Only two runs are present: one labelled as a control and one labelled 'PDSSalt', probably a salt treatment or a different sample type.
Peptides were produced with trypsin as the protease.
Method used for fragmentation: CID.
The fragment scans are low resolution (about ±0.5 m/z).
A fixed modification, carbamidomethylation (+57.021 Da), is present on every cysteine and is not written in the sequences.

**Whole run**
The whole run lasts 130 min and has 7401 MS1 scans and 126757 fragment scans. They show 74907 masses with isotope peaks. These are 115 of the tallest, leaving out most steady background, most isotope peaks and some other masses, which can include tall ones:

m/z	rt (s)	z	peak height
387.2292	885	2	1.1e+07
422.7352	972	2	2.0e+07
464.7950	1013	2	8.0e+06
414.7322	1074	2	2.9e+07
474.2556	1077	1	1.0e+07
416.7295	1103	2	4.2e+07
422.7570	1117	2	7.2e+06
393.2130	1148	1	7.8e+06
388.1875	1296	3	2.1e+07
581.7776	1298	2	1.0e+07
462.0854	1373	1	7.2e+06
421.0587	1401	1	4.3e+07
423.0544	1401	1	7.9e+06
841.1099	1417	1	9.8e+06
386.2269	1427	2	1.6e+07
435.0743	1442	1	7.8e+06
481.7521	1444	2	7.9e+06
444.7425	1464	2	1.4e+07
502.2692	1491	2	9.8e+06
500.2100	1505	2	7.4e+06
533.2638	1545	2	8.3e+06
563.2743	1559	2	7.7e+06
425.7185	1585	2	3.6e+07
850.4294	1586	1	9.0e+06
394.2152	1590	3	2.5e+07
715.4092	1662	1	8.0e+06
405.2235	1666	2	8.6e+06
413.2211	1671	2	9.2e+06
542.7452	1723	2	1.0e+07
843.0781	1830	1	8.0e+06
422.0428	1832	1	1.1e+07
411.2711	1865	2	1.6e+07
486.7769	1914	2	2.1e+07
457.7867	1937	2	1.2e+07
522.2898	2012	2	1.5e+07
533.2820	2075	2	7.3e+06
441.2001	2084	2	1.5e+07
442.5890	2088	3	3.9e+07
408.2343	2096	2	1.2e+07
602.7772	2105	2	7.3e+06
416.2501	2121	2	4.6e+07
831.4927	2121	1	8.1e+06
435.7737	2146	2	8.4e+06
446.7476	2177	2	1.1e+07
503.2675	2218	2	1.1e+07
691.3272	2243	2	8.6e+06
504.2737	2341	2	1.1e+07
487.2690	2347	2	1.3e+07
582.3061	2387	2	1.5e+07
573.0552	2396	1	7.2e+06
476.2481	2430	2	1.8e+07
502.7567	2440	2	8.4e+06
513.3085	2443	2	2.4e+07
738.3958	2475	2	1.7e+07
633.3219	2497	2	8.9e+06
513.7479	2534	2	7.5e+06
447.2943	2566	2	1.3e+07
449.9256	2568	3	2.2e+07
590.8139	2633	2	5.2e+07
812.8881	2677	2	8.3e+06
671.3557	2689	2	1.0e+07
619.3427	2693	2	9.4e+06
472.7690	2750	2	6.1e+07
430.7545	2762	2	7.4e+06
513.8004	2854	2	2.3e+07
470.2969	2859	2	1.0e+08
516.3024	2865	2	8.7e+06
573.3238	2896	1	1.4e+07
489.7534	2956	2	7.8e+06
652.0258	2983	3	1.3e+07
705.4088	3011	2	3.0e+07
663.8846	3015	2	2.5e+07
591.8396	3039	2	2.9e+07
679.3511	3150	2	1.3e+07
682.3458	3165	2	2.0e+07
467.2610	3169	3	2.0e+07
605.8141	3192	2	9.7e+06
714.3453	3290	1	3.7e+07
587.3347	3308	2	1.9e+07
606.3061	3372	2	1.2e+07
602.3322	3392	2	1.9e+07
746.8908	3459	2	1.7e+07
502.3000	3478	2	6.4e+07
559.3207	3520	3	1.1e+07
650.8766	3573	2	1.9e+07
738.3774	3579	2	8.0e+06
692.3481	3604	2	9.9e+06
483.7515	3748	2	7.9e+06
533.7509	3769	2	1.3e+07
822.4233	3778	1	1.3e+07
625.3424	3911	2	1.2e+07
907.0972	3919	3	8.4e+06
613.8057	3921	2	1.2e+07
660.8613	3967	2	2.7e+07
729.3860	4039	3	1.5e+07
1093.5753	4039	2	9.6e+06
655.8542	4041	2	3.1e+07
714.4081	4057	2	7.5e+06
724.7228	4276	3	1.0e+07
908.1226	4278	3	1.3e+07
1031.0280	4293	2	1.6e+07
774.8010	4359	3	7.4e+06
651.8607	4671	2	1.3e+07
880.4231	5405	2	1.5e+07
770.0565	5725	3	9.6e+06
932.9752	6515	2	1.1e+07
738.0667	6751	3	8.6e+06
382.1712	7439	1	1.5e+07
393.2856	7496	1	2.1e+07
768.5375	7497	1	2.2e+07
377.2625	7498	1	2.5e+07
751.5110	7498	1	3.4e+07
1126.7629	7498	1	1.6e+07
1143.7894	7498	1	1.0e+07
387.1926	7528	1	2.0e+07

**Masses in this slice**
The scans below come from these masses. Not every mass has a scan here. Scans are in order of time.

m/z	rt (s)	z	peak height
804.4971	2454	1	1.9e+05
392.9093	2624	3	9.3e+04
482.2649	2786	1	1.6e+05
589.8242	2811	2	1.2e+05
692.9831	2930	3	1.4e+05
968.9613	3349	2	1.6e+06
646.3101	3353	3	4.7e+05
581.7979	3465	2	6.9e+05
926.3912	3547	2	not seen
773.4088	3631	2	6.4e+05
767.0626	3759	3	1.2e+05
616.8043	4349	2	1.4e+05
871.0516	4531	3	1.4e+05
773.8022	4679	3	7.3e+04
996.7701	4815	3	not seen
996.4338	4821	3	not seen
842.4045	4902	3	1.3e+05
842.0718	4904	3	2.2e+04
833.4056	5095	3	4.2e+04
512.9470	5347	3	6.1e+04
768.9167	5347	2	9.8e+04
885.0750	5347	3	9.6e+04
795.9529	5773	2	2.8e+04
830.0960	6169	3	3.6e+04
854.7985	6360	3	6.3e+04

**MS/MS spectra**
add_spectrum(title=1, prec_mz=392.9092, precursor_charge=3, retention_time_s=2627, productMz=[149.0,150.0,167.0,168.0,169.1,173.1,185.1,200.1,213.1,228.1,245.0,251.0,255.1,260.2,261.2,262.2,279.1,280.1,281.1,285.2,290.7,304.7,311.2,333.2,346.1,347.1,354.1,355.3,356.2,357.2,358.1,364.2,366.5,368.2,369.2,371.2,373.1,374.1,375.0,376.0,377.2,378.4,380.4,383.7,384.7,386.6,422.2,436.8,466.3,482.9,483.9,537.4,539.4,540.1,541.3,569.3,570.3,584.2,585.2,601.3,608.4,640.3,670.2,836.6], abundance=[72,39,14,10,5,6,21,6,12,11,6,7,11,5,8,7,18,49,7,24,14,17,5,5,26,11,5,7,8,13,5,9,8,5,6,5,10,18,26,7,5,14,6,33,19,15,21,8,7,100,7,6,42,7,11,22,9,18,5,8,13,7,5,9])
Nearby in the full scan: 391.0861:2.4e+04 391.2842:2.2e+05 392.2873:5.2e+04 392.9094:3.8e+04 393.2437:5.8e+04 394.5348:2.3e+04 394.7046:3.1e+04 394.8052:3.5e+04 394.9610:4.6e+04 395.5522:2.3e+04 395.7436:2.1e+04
Fragment matches: a2 185.1, b2 213.1, y4++ 285.2, b6++ 304.7, b7++ 378.4, y3 422.2, y8++ 482.9, b5 537.4, y9++ 539.4, y4 569.3, y4 isotope 570.3, b6 608.4, y5 640.3, y7 836.6
Match: VIKPVAFFQK (prob. 99%)

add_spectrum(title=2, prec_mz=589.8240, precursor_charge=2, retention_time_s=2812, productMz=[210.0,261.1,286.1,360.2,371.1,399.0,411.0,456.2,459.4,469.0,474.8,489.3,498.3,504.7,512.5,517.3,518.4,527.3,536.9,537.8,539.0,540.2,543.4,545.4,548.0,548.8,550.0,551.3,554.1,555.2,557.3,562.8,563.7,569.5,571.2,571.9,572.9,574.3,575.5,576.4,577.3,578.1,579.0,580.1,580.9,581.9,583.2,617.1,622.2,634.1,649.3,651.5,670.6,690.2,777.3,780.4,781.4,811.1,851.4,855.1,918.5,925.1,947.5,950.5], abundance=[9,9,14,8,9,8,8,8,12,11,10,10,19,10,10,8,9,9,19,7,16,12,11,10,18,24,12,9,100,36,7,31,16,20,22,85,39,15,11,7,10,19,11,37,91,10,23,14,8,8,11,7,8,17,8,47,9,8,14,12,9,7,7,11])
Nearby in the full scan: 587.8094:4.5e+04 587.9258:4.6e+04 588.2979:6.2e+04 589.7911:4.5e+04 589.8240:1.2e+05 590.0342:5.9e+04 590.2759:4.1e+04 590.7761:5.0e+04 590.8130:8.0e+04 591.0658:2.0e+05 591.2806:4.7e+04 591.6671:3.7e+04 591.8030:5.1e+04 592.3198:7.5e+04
Fragment matches: y2 261.1, b3 286.1, y3 360.2, a4 371.1, b5 456.2, y4 459.4, y9++ 504.7, b6 557.3, p-H2O++ 580.9, y5 622.2, y7 780.4, y7 isotope 781.4, b9 918.5
Match: LGDLGTYVVNK (prob. 99%)

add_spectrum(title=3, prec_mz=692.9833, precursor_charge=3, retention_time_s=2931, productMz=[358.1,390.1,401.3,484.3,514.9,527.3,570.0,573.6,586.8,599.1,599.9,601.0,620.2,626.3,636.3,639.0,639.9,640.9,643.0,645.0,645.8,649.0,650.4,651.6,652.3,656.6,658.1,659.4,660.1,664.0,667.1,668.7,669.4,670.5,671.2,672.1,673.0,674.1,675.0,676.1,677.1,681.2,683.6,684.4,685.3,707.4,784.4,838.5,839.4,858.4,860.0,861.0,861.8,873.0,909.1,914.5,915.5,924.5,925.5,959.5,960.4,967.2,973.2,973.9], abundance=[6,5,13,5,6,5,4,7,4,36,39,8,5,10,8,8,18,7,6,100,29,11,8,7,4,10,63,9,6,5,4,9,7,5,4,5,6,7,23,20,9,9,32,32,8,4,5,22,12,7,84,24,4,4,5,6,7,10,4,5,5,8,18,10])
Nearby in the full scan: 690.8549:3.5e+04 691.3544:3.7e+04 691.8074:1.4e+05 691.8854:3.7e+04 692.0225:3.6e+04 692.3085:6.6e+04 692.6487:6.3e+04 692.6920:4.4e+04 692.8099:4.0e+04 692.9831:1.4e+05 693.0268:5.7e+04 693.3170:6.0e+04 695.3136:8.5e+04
Fragment matches: b3 358.1, y3 401.3, y17+++ 649.0, y11++ 675.0, b15++ 838.5, y15++ 860.0, y7 914.5, y16++ 924.5, y17++ 973.2
Match: MPEPGTDAYAELERDPER as its M+1 isotope (prob. 85%)

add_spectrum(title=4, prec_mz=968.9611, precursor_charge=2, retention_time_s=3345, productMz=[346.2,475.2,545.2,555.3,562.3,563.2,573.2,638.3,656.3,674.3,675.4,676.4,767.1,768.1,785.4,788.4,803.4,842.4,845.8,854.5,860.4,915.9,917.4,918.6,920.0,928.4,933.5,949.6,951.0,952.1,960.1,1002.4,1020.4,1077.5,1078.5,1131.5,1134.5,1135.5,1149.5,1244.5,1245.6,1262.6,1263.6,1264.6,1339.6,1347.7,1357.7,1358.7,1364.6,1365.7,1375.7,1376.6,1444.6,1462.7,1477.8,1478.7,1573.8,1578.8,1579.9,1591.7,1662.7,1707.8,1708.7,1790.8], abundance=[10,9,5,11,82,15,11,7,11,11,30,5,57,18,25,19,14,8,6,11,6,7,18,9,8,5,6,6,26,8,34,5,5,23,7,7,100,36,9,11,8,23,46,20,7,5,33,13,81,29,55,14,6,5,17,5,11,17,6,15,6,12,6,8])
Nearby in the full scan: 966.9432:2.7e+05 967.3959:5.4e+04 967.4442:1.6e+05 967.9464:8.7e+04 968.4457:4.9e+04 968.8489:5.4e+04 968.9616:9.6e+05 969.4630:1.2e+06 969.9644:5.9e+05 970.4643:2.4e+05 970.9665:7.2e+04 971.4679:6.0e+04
Fragment matches: y3 346.2, y4 475.2, b5-H2O 555.3, y5 562.3, y5 isotope 563.2, b5 573.2, b6-H2O 656.3, b6 674.3, y6 675.4, y6 isotope 676.4, b7-H2O 785.4, y7 788.4, b7 803.4, b8-H2O 842.4, y15++ 854.5, b8 860.4, y8 917.4, p-H2O++ 960.1, b9-H2O 1002.4, b9 1020.4, y9 1077.5, y9 isotope 1078.5, b10-H2O 1131.5, y10 1134.5, y10 isotope 1135.5, b10 1149.5, b11-H2O 1244.5, b11 1262.6, y11 1263.6, y11 isotope 1264.6, b12-H2O 1357.7, y12 1364.6, y12 isotope 1365.7, b12 1375.7, b12 isotope 1376.6, b13-H2O 1444.6, b13 1462.7, y13 1477.8, y13 isotope 1478.7, b14-H2O 1573.8, y14 1578.8, y14 isotope 1579.9, b14 1591.7, b15 1662.7, y15 1707.8, y15 isotope 1708.7, b16 1790.8
Match: TQETLTEGCELISEAQK (prob. 99%)

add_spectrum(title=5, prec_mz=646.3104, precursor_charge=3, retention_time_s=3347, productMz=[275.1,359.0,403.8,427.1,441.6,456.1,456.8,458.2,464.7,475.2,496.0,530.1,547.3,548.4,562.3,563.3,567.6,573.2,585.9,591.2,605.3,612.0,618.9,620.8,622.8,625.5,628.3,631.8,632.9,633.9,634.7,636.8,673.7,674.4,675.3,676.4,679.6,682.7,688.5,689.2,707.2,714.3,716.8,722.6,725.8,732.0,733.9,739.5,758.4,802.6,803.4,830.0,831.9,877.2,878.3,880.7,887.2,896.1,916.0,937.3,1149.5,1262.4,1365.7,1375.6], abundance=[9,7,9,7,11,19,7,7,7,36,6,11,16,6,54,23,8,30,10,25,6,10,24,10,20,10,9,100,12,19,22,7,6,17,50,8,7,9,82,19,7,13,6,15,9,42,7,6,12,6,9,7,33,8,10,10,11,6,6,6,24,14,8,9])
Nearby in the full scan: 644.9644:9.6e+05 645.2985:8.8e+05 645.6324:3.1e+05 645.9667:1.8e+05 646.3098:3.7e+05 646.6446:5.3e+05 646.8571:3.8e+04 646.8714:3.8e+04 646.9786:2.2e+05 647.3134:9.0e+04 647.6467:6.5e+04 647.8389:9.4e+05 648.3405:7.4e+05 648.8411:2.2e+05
The same neutral mass as scan 4, in a different charge state and at about the same time. Shared peaks include scan 4's b5, b7, b10, b11, b12, y4, y5 and y6.
Fragment matches: y2 275.1, b3 359.0, y4-NH3 458.2, y4 475.2, y5 562.3, y5 isotope 563.3, y10++ 567.6, b5 573.2, b11-H2O++ 622.8, b11++ 631.8, y12-H2O++ 673.7, y6 675.3, y6 isotope 676.4, y12++ 682.7, b12++ 688.5, b13++ 732.0, y13++ 739.5, b7 803.4, b15++ 831.9, b16++ 896.1, b10 1149.5, b11 1262.4, b12 1375.6
Match: TQETLTEGCELISEAQK (prob. 99%)

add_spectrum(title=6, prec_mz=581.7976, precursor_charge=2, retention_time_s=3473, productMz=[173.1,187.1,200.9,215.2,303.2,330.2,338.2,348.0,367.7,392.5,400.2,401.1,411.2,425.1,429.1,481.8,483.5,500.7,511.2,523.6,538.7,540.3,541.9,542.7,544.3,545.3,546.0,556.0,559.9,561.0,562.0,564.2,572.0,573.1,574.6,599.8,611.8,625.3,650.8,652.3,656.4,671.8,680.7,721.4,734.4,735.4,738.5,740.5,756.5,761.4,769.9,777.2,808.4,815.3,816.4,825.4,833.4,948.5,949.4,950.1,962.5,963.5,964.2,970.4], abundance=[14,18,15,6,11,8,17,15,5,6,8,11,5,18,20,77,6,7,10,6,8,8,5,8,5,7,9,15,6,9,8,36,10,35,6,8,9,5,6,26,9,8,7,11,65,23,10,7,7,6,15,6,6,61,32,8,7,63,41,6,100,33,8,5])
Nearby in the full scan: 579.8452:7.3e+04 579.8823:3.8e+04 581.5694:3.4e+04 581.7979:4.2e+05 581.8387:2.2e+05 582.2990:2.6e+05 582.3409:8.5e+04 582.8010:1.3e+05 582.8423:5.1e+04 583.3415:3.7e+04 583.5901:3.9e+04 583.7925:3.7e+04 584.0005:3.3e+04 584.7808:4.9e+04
Fragment matches: a2 173.1, b2 200.9, b3-H2O 330.2, y2 338.2, b3 348.0, y3 425.1, y7++ 481.8, b4 511.2, p-H2O++ 573.1, b5 625.3, y5 652.3, b6-NH3 721.4, b6 738.5, b7-NH3 808.4, y6 815.3, y6 isotope 816.4, b7 825.4, y7 962.5, y7 isotope 963.5, b8-H2O 970.4
Match: SLFYNLSYR (prob. 99%)

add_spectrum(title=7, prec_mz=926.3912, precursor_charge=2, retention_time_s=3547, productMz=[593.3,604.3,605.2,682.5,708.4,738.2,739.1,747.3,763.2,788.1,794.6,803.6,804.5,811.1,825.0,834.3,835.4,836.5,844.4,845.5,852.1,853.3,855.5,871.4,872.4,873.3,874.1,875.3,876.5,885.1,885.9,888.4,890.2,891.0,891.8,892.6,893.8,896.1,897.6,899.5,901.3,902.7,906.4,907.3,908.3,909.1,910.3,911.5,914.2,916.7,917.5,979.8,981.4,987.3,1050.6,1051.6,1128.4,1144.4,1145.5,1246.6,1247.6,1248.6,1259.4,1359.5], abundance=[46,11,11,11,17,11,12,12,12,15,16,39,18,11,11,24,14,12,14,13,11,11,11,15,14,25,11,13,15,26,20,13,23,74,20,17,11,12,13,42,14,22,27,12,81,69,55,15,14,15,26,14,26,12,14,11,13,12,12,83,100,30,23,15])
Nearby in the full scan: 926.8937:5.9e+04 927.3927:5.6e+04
Fragment matches: y5 593.3, y6 708.4, b10-H2O 853.3, p-H2O++ 917.5, y9 981.4, y10 1128.4, b13 1144.4, b14 1259.4, y13 1359.5
Match: SGFGGSGSSFASDDPFSSR (prob. 90%)

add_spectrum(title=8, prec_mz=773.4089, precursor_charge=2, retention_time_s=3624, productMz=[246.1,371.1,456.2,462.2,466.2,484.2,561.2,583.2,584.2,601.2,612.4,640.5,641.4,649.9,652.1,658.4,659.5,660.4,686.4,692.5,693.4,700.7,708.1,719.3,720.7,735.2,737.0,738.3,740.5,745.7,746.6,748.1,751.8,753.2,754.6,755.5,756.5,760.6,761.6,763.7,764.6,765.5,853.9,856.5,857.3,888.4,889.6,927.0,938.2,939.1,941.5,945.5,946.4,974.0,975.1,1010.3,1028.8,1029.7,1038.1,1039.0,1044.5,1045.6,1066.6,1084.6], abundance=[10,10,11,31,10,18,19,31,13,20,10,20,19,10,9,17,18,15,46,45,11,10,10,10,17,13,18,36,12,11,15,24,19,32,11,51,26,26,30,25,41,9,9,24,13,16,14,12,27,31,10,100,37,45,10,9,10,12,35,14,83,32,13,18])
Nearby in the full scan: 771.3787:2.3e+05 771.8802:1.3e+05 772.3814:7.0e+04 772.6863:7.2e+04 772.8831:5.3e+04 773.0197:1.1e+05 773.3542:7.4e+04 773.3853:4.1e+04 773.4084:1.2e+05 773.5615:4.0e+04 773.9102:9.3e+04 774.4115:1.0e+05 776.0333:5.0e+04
Fragment matches: y2 246.1, b4-H2O 371.1, y4 462.2, b5-H2O 484.2, y5 561.2, b6-H2O 583.2, b6-H2O isotope 584.2, b6 601.2, b7 or y13++ 658.4, p-H2O++ 764.6, y8 888.4, y9 945.5, y9 isotope 946.4, y10 1044.5, y10 isotope 1045.6, b11-H2O 1066.6, b11 1084.6
Match: ETTGIVGLDVVSEAR (prob. 99%)

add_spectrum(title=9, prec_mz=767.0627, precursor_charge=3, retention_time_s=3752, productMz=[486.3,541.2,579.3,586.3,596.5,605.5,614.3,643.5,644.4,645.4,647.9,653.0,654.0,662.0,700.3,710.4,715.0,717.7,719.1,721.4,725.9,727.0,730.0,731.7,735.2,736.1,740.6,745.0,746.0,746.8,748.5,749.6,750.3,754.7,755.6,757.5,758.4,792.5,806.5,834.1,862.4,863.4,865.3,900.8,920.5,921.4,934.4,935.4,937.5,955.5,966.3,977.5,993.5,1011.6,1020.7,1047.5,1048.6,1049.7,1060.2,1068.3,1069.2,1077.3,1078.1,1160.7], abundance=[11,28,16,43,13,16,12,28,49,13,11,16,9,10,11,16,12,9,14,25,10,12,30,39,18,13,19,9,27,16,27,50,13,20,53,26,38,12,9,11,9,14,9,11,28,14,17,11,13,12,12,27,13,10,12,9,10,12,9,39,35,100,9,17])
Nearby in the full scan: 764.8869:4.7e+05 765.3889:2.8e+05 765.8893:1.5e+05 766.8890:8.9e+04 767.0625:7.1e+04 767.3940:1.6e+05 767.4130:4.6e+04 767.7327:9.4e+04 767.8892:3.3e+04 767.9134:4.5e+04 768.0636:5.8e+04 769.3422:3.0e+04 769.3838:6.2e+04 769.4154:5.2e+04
Fragment matches: -
Match: none found

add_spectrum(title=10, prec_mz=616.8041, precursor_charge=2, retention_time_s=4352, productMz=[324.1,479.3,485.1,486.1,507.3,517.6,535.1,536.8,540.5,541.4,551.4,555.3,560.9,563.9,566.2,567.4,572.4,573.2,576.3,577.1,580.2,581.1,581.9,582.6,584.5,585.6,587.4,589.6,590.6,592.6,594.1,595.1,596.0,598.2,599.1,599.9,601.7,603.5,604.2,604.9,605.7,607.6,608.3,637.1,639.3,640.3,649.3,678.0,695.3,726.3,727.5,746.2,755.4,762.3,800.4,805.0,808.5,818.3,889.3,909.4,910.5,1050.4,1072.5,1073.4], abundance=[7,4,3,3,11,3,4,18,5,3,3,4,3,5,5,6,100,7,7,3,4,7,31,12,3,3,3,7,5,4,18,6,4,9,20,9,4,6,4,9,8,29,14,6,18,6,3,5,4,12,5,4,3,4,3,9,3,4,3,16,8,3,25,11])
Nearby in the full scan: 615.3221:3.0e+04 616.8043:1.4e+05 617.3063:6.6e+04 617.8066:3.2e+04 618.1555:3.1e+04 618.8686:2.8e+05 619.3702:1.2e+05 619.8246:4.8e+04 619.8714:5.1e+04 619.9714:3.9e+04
Fragment matches: y3 324.1, a4 479.3, b4 507.3, a5 566.2, b5-H2O 576.3, b5 594.1, b5 isotope 595.1, p-H2O++ 607.6, y6 639.3, y6 isotope 640.3, y7 726.3, y7 isotope 727.5, b7 762.3, y8 889.3, b8 909.4, b8 isotope 910.5, b9 1072.5, b9 isotope 1073.4
Match: IVMYSPAFYAA (prob. 99%)

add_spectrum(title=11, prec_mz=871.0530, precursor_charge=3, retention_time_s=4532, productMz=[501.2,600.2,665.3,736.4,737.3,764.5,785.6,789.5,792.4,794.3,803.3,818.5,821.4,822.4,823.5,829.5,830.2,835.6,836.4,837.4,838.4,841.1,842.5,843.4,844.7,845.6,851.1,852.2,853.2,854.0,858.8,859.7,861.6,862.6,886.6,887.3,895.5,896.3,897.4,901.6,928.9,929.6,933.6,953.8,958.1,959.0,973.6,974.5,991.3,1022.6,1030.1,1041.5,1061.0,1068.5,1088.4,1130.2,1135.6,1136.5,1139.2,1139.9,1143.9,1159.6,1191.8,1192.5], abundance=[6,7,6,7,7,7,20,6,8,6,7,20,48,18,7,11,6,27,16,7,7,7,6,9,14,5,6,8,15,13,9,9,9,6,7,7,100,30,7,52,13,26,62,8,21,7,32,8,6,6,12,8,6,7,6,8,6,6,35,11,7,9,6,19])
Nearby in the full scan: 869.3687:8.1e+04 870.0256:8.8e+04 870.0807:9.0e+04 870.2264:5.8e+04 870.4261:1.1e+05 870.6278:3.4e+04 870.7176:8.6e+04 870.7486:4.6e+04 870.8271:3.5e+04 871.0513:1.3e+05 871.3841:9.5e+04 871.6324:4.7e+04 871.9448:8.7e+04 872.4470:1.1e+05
Fragment matches: b5 665.3, y13++ 785.6, b7 821.4, b7 isotope 822.4, y7 or y15++ 895.5, y17++ 973.6, y18++ 1030.1, b9 1041.5, b18++ 1061.0, b19++ 1139.2
Match: YCDILGVGYGDNLDCYNQRPFA as its M+1 isotope (prob. 60%)

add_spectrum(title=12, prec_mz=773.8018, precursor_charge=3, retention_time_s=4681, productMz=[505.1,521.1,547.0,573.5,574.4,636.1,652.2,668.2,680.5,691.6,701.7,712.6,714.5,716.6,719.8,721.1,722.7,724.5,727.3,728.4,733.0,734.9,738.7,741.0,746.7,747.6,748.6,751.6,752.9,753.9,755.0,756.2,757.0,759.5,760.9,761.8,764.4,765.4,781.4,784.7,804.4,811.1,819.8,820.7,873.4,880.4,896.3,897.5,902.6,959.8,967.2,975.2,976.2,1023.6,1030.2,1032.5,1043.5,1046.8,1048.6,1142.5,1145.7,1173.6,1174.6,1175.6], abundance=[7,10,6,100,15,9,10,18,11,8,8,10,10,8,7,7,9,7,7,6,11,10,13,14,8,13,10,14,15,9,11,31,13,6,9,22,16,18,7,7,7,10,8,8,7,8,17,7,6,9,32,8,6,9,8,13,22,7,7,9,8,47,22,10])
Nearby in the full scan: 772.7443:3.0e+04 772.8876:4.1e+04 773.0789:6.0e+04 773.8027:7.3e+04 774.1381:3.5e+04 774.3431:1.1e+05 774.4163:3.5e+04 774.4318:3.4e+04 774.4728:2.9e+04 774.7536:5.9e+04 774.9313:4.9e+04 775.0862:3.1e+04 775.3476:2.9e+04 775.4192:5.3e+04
Fragment matches: y11++ 573.5, b12++ 636.1, y6 680.5, b14++ 741.0, y7 751.6, y15++ 764.4, b15++ 784.7, b16-H2O++ 811.1, b20++ 1030.2, y10 1048.6, y11 1145.7, b11 1173.6, b11 isotope 1174.6
Match: KPPIEILPPGMPPLSAPPIIIK as its M+1 isotope (prob. 80%)

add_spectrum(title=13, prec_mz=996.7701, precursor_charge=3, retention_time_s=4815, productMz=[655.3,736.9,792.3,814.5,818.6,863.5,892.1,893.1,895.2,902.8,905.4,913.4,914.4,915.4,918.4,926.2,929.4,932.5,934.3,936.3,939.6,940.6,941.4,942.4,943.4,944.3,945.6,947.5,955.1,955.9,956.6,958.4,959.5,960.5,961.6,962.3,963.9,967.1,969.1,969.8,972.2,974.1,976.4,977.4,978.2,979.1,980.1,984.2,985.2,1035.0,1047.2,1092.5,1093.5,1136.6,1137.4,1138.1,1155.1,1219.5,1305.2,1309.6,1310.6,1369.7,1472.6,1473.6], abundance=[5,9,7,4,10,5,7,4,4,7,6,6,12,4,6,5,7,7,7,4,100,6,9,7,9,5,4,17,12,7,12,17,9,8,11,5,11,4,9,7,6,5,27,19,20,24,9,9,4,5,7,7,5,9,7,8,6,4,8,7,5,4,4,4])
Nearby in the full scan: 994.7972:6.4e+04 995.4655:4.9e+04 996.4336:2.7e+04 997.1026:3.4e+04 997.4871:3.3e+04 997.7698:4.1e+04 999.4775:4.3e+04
Fragment matches: y13++ 736.9, y7 792.3, y14++ 818.6, y15++ 892.1, b17-H2O++ 939.6, b10-H2O 976.4, b10-H2O isotope 977.4, y18++ 1047.2, y10 1092.5, y10 isotope 1093.5, b24++ 1305.2, y12 1309.6, y12 isotope 1310.6, y13 1472.6, y13 isotope 1473.6
Match: DTVSFGSNSVPNFYYGCGQDNEGLFGR as its M+1 isotope (prob. 80%)

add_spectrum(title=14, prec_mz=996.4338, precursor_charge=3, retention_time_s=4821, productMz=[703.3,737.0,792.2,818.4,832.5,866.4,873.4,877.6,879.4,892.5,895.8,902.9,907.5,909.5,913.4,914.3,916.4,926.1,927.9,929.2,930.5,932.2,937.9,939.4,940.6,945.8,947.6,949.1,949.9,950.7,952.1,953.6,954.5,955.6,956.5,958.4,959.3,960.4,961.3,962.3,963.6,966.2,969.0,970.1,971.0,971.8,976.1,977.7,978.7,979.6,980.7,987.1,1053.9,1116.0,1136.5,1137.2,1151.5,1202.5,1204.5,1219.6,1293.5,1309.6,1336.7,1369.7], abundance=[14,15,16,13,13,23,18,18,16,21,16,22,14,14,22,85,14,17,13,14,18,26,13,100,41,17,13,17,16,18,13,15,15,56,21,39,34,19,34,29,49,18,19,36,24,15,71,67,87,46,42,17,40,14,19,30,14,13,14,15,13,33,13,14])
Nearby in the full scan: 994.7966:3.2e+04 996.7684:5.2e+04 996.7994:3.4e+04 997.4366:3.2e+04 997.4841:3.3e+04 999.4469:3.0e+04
Fragment matches: y13++ 737.0, y7 792.2, y14++ 818.4, y8 907.5, b17-H2O++ 939.4, y16++ 949.1, y22++ 1219.6, y12 1309.6, y24++ 1336.7
Match: DTVSFGSNSVPNFYYGCGQDNEGLFGR (prob. 90%)

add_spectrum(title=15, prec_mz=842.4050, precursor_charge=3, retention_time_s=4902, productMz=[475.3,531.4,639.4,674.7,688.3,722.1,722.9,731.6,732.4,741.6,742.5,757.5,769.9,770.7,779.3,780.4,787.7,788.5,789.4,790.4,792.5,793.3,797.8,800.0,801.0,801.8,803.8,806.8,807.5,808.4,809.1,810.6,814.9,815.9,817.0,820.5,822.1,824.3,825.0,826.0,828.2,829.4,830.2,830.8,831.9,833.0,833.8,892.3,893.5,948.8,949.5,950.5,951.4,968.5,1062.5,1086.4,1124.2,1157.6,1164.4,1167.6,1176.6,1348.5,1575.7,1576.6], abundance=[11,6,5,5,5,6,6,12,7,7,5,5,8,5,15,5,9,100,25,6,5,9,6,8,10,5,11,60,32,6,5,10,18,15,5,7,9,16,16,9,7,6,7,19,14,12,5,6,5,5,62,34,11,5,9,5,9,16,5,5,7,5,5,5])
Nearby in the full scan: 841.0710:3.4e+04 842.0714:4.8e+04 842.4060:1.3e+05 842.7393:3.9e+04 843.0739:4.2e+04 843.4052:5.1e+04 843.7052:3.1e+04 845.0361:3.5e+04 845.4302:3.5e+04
Fragment matches: y8++ 475.3, b13++ 639.4, b14++ 674.7, b15++ 731.6, b16-H2O++ 779.3, b16++ 788.5, y8 949.5, y8 isotope 950.5, y9 1062.5, b22++ 1124.2, b12 1164.4, y10 1176.6, b14 1348.5, b16 1575.7, b16 isotope 1576.6
Match: EAFGSGNAEEGDLANLPYLQAVMK as its M+1 isotope (prob. 60%)

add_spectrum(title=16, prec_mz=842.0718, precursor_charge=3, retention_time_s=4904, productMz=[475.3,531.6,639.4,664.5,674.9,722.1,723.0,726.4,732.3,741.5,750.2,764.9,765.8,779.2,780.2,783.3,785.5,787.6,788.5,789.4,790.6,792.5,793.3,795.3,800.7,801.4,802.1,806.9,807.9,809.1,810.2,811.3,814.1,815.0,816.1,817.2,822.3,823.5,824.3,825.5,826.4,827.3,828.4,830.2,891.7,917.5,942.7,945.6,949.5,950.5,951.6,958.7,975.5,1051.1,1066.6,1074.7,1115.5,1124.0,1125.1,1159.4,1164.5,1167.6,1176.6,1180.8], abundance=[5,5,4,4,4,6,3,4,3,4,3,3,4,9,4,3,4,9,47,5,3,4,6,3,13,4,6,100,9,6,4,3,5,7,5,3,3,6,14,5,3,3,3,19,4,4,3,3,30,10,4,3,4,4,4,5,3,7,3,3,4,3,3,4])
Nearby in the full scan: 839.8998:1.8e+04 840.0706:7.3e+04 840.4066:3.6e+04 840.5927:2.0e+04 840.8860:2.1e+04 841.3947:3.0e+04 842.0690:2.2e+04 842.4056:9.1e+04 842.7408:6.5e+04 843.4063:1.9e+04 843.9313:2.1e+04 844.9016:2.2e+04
Fragment matches: b16-H2O++ 779.2, b16++ 788.5, y8 949.5, y8 isotope 950.5, b12 1164.5, y10 1176.6
Match: EAFGSGNAEEGDLANLPYLQAVMK (prob. 60%)

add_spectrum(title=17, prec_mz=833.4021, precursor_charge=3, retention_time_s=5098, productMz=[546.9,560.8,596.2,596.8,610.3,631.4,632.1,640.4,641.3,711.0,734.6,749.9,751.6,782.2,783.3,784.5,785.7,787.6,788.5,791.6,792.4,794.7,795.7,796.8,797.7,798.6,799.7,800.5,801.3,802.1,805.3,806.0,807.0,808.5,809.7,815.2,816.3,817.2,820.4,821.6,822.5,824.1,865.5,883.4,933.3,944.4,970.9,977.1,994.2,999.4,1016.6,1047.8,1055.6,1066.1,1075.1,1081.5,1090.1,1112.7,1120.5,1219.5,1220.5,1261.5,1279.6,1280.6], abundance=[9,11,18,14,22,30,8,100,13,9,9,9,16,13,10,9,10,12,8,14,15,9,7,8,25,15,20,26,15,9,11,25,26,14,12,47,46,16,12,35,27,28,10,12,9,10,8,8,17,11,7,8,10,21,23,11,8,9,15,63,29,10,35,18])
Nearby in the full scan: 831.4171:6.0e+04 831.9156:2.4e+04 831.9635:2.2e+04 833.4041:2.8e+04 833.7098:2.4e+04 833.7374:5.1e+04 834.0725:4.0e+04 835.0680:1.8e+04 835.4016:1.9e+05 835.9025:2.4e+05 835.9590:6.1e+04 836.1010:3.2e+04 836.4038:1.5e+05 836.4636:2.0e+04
Fragment matches: b8++ 560.8, b9++ 610.3, y11++ 640.4, y14++ 815.2, y7 865.5, b17++ 1055.6, y18++ 1075.1, y9 1081.5, b8 1120.5, b9 1219.5, b9 isotope 1220.5, y11 1279.6, y11 isotope 1280.6
Match: YWYELDHIVPTSEMTMLLEK (prob. 99%)

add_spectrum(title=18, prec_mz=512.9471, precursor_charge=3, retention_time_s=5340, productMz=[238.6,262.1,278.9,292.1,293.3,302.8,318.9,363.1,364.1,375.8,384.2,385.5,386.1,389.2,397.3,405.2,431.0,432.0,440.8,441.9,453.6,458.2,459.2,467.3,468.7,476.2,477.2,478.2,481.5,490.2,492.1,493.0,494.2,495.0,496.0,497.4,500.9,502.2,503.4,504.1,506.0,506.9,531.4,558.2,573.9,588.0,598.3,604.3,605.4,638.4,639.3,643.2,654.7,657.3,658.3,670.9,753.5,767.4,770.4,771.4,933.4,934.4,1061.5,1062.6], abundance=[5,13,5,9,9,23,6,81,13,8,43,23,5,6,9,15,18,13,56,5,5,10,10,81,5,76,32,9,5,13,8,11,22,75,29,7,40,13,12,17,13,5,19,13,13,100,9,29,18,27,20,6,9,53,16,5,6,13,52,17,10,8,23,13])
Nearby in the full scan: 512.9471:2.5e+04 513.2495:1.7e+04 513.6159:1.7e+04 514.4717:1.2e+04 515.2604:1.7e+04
Fragment matches: y4++ 238.6, y2 262.1, y5++ 302.8, y3 363.1, y3 isotope 364.1, y6++ 384.2, b7++ 386.1, y7++ 440.8, y4-H2O or b8-H2O++ 458.2, b8++ 467.3, y4 476.2, y4 isotope 477.2, y8++ 490.2, b9++ 531.4, b5 558.2, b10++ 588.0, y10++ 598.3, y5 604.3, b11++ 638.4, y11++ 654.7, b6 657.3, b6 isotope 658.3, y6 767.4, b7 770.4, b7 isotope 771.4, b8 933.4, b9 1061.5, b9 isotope 1062.6
Match: IDLSEVLYQITSR (prob. 99%)

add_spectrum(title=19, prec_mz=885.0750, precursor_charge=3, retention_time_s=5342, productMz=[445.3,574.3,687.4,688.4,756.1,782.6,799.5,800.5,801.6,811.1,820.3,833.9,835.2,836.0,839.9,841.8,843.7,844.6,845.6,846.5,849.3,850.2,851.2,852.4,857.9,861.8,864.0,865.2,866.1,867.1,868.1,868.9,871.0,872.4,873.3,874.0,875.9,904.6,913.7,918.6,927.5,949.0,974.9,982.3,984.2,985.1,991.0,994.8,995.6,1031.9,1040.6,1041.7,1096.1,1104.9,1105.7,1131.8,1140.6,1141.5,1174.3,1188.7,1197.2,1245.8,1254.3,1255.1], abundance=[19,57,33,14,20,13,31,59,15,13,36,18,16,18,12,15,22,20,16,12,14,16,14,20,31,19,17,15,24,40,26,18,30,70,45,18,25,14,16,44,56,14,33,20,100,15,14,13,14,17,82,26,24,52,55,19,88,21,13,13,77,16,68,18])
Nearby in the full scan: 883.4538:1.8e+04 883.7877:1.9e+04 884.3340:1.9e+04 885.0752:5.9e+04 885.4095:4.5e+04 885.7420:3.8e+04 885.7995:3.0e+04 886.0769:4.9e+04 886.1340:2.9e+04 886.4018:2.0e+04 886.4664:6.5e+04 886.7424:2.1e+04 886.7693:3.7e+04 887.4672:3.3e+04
Fragment matches: y4 445.3, y5 574.3, y6 687.4, y6 isotope 688.4, b13++ 756.1, y7 800.5, y7 isotope 801.6, b14++ 820.3, b15++ 871.0, y8 913.7, b16++ 927.5, b17++ 984.2, b18++ 1040.6, b19-H2O++ 1096.1, b19++ 1104.9, b20++ 1140.6, b21++ 1197.2, b22++ 1254.3
Match: AVCCMHMGSFEEAETLLLEALNK (prob. 90%)

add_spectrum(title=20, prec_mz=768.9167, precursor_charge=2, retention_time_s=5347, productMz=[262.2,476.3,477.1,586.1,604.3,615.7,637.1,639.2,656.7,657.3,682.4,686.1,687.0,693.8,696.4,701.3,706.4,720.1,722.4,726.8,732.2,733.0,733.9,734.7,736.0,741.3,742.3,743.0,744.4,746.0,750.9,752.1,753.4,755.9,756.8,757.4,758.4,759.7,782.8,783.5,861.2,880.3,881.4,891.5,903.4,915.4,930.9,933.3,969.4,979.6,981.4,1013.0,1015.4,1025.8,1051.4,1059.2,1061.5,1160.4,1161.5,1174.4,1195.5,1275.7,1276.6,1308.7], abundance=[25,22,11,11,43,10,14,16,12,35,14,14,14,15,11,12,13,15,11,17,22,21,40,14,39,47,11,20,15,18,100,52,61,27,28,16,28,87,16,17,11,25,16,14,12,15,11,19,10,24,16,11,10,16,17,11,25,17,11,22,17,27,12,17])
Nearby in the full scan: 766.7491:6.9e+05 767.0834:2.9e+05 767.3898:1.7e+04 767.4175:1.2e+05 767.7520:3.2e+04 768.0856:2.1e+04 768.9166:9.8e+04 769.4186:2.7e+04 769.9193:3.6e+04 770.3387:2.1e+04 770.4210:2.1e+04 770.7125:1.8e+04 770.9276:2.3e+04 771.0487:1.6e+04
The same neutral mass as scan 18, at another charge and at about the same time. Recurring here: that scan's b6, b8, b9, y2, y4 and y5.
Fragment matches: y2 262.2, y4 476.3, y5 604.3, b6 657.3, p-H2O++ 759.7, y7 880.3, y7 isotope 881.4, b8-H2O 915.4, b8 933.3, y8 979.6, b9 1061.5, b10 1174.4, y10 1195.5, b11 1275.7, b11 isotope 1276.6, y11 1308.7
Match: IDLSEVLYQITSR (prob. 99%)

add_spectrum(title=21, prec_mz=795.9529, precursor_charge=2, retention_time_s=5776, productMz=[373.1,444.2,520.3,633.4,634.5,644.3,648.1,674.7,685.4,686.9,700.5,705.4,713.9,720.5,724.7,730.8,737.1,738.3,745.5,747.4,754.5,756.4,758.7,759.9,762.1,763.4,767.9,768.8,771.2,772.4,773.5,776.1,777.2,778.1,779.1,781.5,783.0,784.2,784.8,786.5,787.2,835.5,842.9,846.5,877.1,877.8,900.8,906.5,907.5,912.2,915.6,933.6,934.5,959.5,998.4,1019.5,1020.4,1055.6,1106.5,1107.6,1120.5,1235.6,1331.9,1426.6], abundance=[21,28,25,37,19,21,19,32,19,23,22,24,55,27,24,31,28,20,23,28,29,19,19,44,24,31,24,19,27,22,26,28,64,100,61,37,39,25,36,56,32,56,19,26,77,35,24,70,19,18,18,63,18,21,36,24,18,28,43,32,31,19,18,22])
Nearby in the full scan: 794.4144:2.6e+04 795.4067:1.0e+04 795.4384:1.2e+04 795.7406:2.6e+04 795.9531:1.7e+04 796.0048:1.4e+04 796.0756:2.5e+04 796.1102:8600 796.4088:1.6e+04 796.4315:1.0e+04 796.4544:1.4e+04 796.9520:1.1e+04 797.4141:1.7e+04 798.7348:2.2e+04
Fragment matches: y3 373.1, y4 444.2, y12++ 674.7, b6 685.4, y6 720.5, b7 756.4, p-H2O++ 787.2, y7 835.5, y8 906.5, y8 isotope 907.5, y9 1019.5, y9 isotope 1020.4, y10 1106.5, y10 isotope 1107.6, y11 1235.6, b12 or y12-NH3 1331.9, b13-H2O 1426.6
Match: ELLESLADLYAIIK (prob. 99%)

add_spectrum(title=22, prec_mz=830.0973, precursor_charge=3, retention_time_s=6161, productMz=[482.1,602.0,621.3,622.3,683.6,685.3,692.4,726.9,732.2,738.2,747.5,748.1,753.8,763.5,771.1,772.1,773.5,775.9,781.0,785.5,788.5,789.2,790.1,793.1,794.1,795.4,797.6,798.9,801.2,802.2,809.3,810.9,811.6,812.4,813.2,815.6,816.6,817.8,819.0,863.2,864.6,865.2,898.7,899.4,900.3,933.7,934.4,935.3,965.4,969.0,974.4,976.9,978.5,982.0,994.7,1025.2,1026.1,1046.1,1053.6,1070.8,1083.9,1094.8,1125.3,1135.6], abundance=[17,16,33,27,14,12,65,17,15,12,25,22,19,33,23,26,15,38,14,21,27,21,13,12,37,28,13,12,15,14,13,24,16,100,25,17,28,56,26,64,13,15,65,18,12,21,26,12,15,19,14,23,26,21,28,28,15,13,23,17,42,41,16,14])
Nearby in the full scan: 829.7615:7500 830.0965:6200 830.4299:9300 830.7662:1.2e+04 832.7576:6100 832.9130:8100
Fragment matches: y5 621.3, y6 692.4, y7 763.5, b17++ 771.1, b19++ 863.2, b20++ 898.7, y21++ 994.7, b24++ 1083.9
Match: VDPSTPGSDVAAETAAALAAASLVFR as its M+1 isotope (prob. 60%)

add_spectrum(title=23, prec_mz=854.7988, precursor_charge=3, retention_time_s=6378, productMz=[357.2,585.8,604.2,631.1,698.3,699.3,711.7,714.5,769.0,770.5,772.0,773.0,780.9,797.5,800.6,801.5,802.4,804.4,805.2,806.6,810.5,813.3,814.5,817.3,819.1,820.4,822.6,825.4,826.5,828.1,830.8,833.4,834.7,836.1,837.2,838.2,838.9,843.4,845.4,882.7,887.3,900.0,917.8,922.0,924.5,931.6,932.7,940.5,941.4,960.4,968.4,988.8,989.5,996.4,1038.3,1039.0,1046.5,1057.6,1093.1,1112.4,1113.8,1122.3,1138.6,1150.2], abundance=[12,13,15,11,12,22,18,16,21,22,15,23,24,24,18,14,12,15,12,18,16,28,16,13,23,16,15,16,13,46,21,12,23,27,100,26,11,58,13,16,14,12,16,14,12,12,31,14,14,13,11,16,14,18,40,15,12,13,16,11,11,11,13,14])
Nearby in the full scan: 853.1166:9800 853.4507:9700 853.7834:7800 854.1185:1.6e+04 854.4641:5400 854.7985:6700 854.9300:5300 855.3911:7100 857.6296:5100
Fragment matches: y3 357.2, y6 698.3, b9-H2O 810.5, y8 882.7, b20++ 988.8, b21++ 1038.3
Match: TALVDAASVSSLMTTTEAIIVEIPK as its M+2 isotope (prob. 60%)

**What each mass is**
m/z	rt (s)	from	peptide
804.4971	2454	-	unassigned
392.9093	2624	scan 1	VIKPVAFFQK
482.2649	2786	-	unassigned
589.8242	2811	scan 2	LGDLGTYVVNK
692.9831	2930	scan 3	MPEPGTDAYAELERDPER as its M+1 isotope
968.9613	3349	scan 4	TQETLTEGCELISEAQK
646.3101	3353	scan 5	TQETLTEGCELISEAQK
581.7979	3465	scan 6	SLFYNLSYR
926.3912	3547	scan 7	SGFGGSGSSFASDDPFSSR
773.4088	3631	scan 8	ETTGIVGLDVVSEAR
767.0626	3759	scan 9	unassigned
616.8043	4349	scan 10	IVMYSPAFYAA
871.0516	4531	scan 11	YCDILGVGYGDNLDCYNQRPFA as its M+1 isotope (uncertain)
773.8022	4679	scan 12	KPPIEILPPGMPPLSAPPIIIK as its M+1 isotope (uncertain)
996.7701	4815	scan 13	DTVSFGSNSVPNFYYGCGQDNEGLFGR as its M+1 isotope (uncertain)
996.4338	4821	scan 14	DTVSFGSNSVPNFYYGCGQDNEGLFGR
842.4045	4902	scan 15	EAFGSGNAEEGDLANLPYLQAVMK as its M+1 isotope (uncertain)
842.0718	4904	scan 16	EAFGSGNAEEGDLANLPYLQAVMK (uncertain)
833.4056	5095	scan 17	YWYELDHIVPTSEMTMLLEK
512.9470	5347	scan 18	IDLSEVLYQITSR
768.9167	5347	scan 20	IDLSEVLYQITSR
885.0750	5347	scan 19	AVCCMHMGSFEEAETLLLEALNK
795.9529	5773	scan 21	ELLESLADLYAIIK
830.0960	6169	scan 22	VDPSTPGSDVAAETAAALAAASLVFR as its M+1 isotope (uncertain)
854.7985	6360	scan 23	TALVDAASVSSLMTTTEAIIVEIPK as its M+2 isotope (uncertain)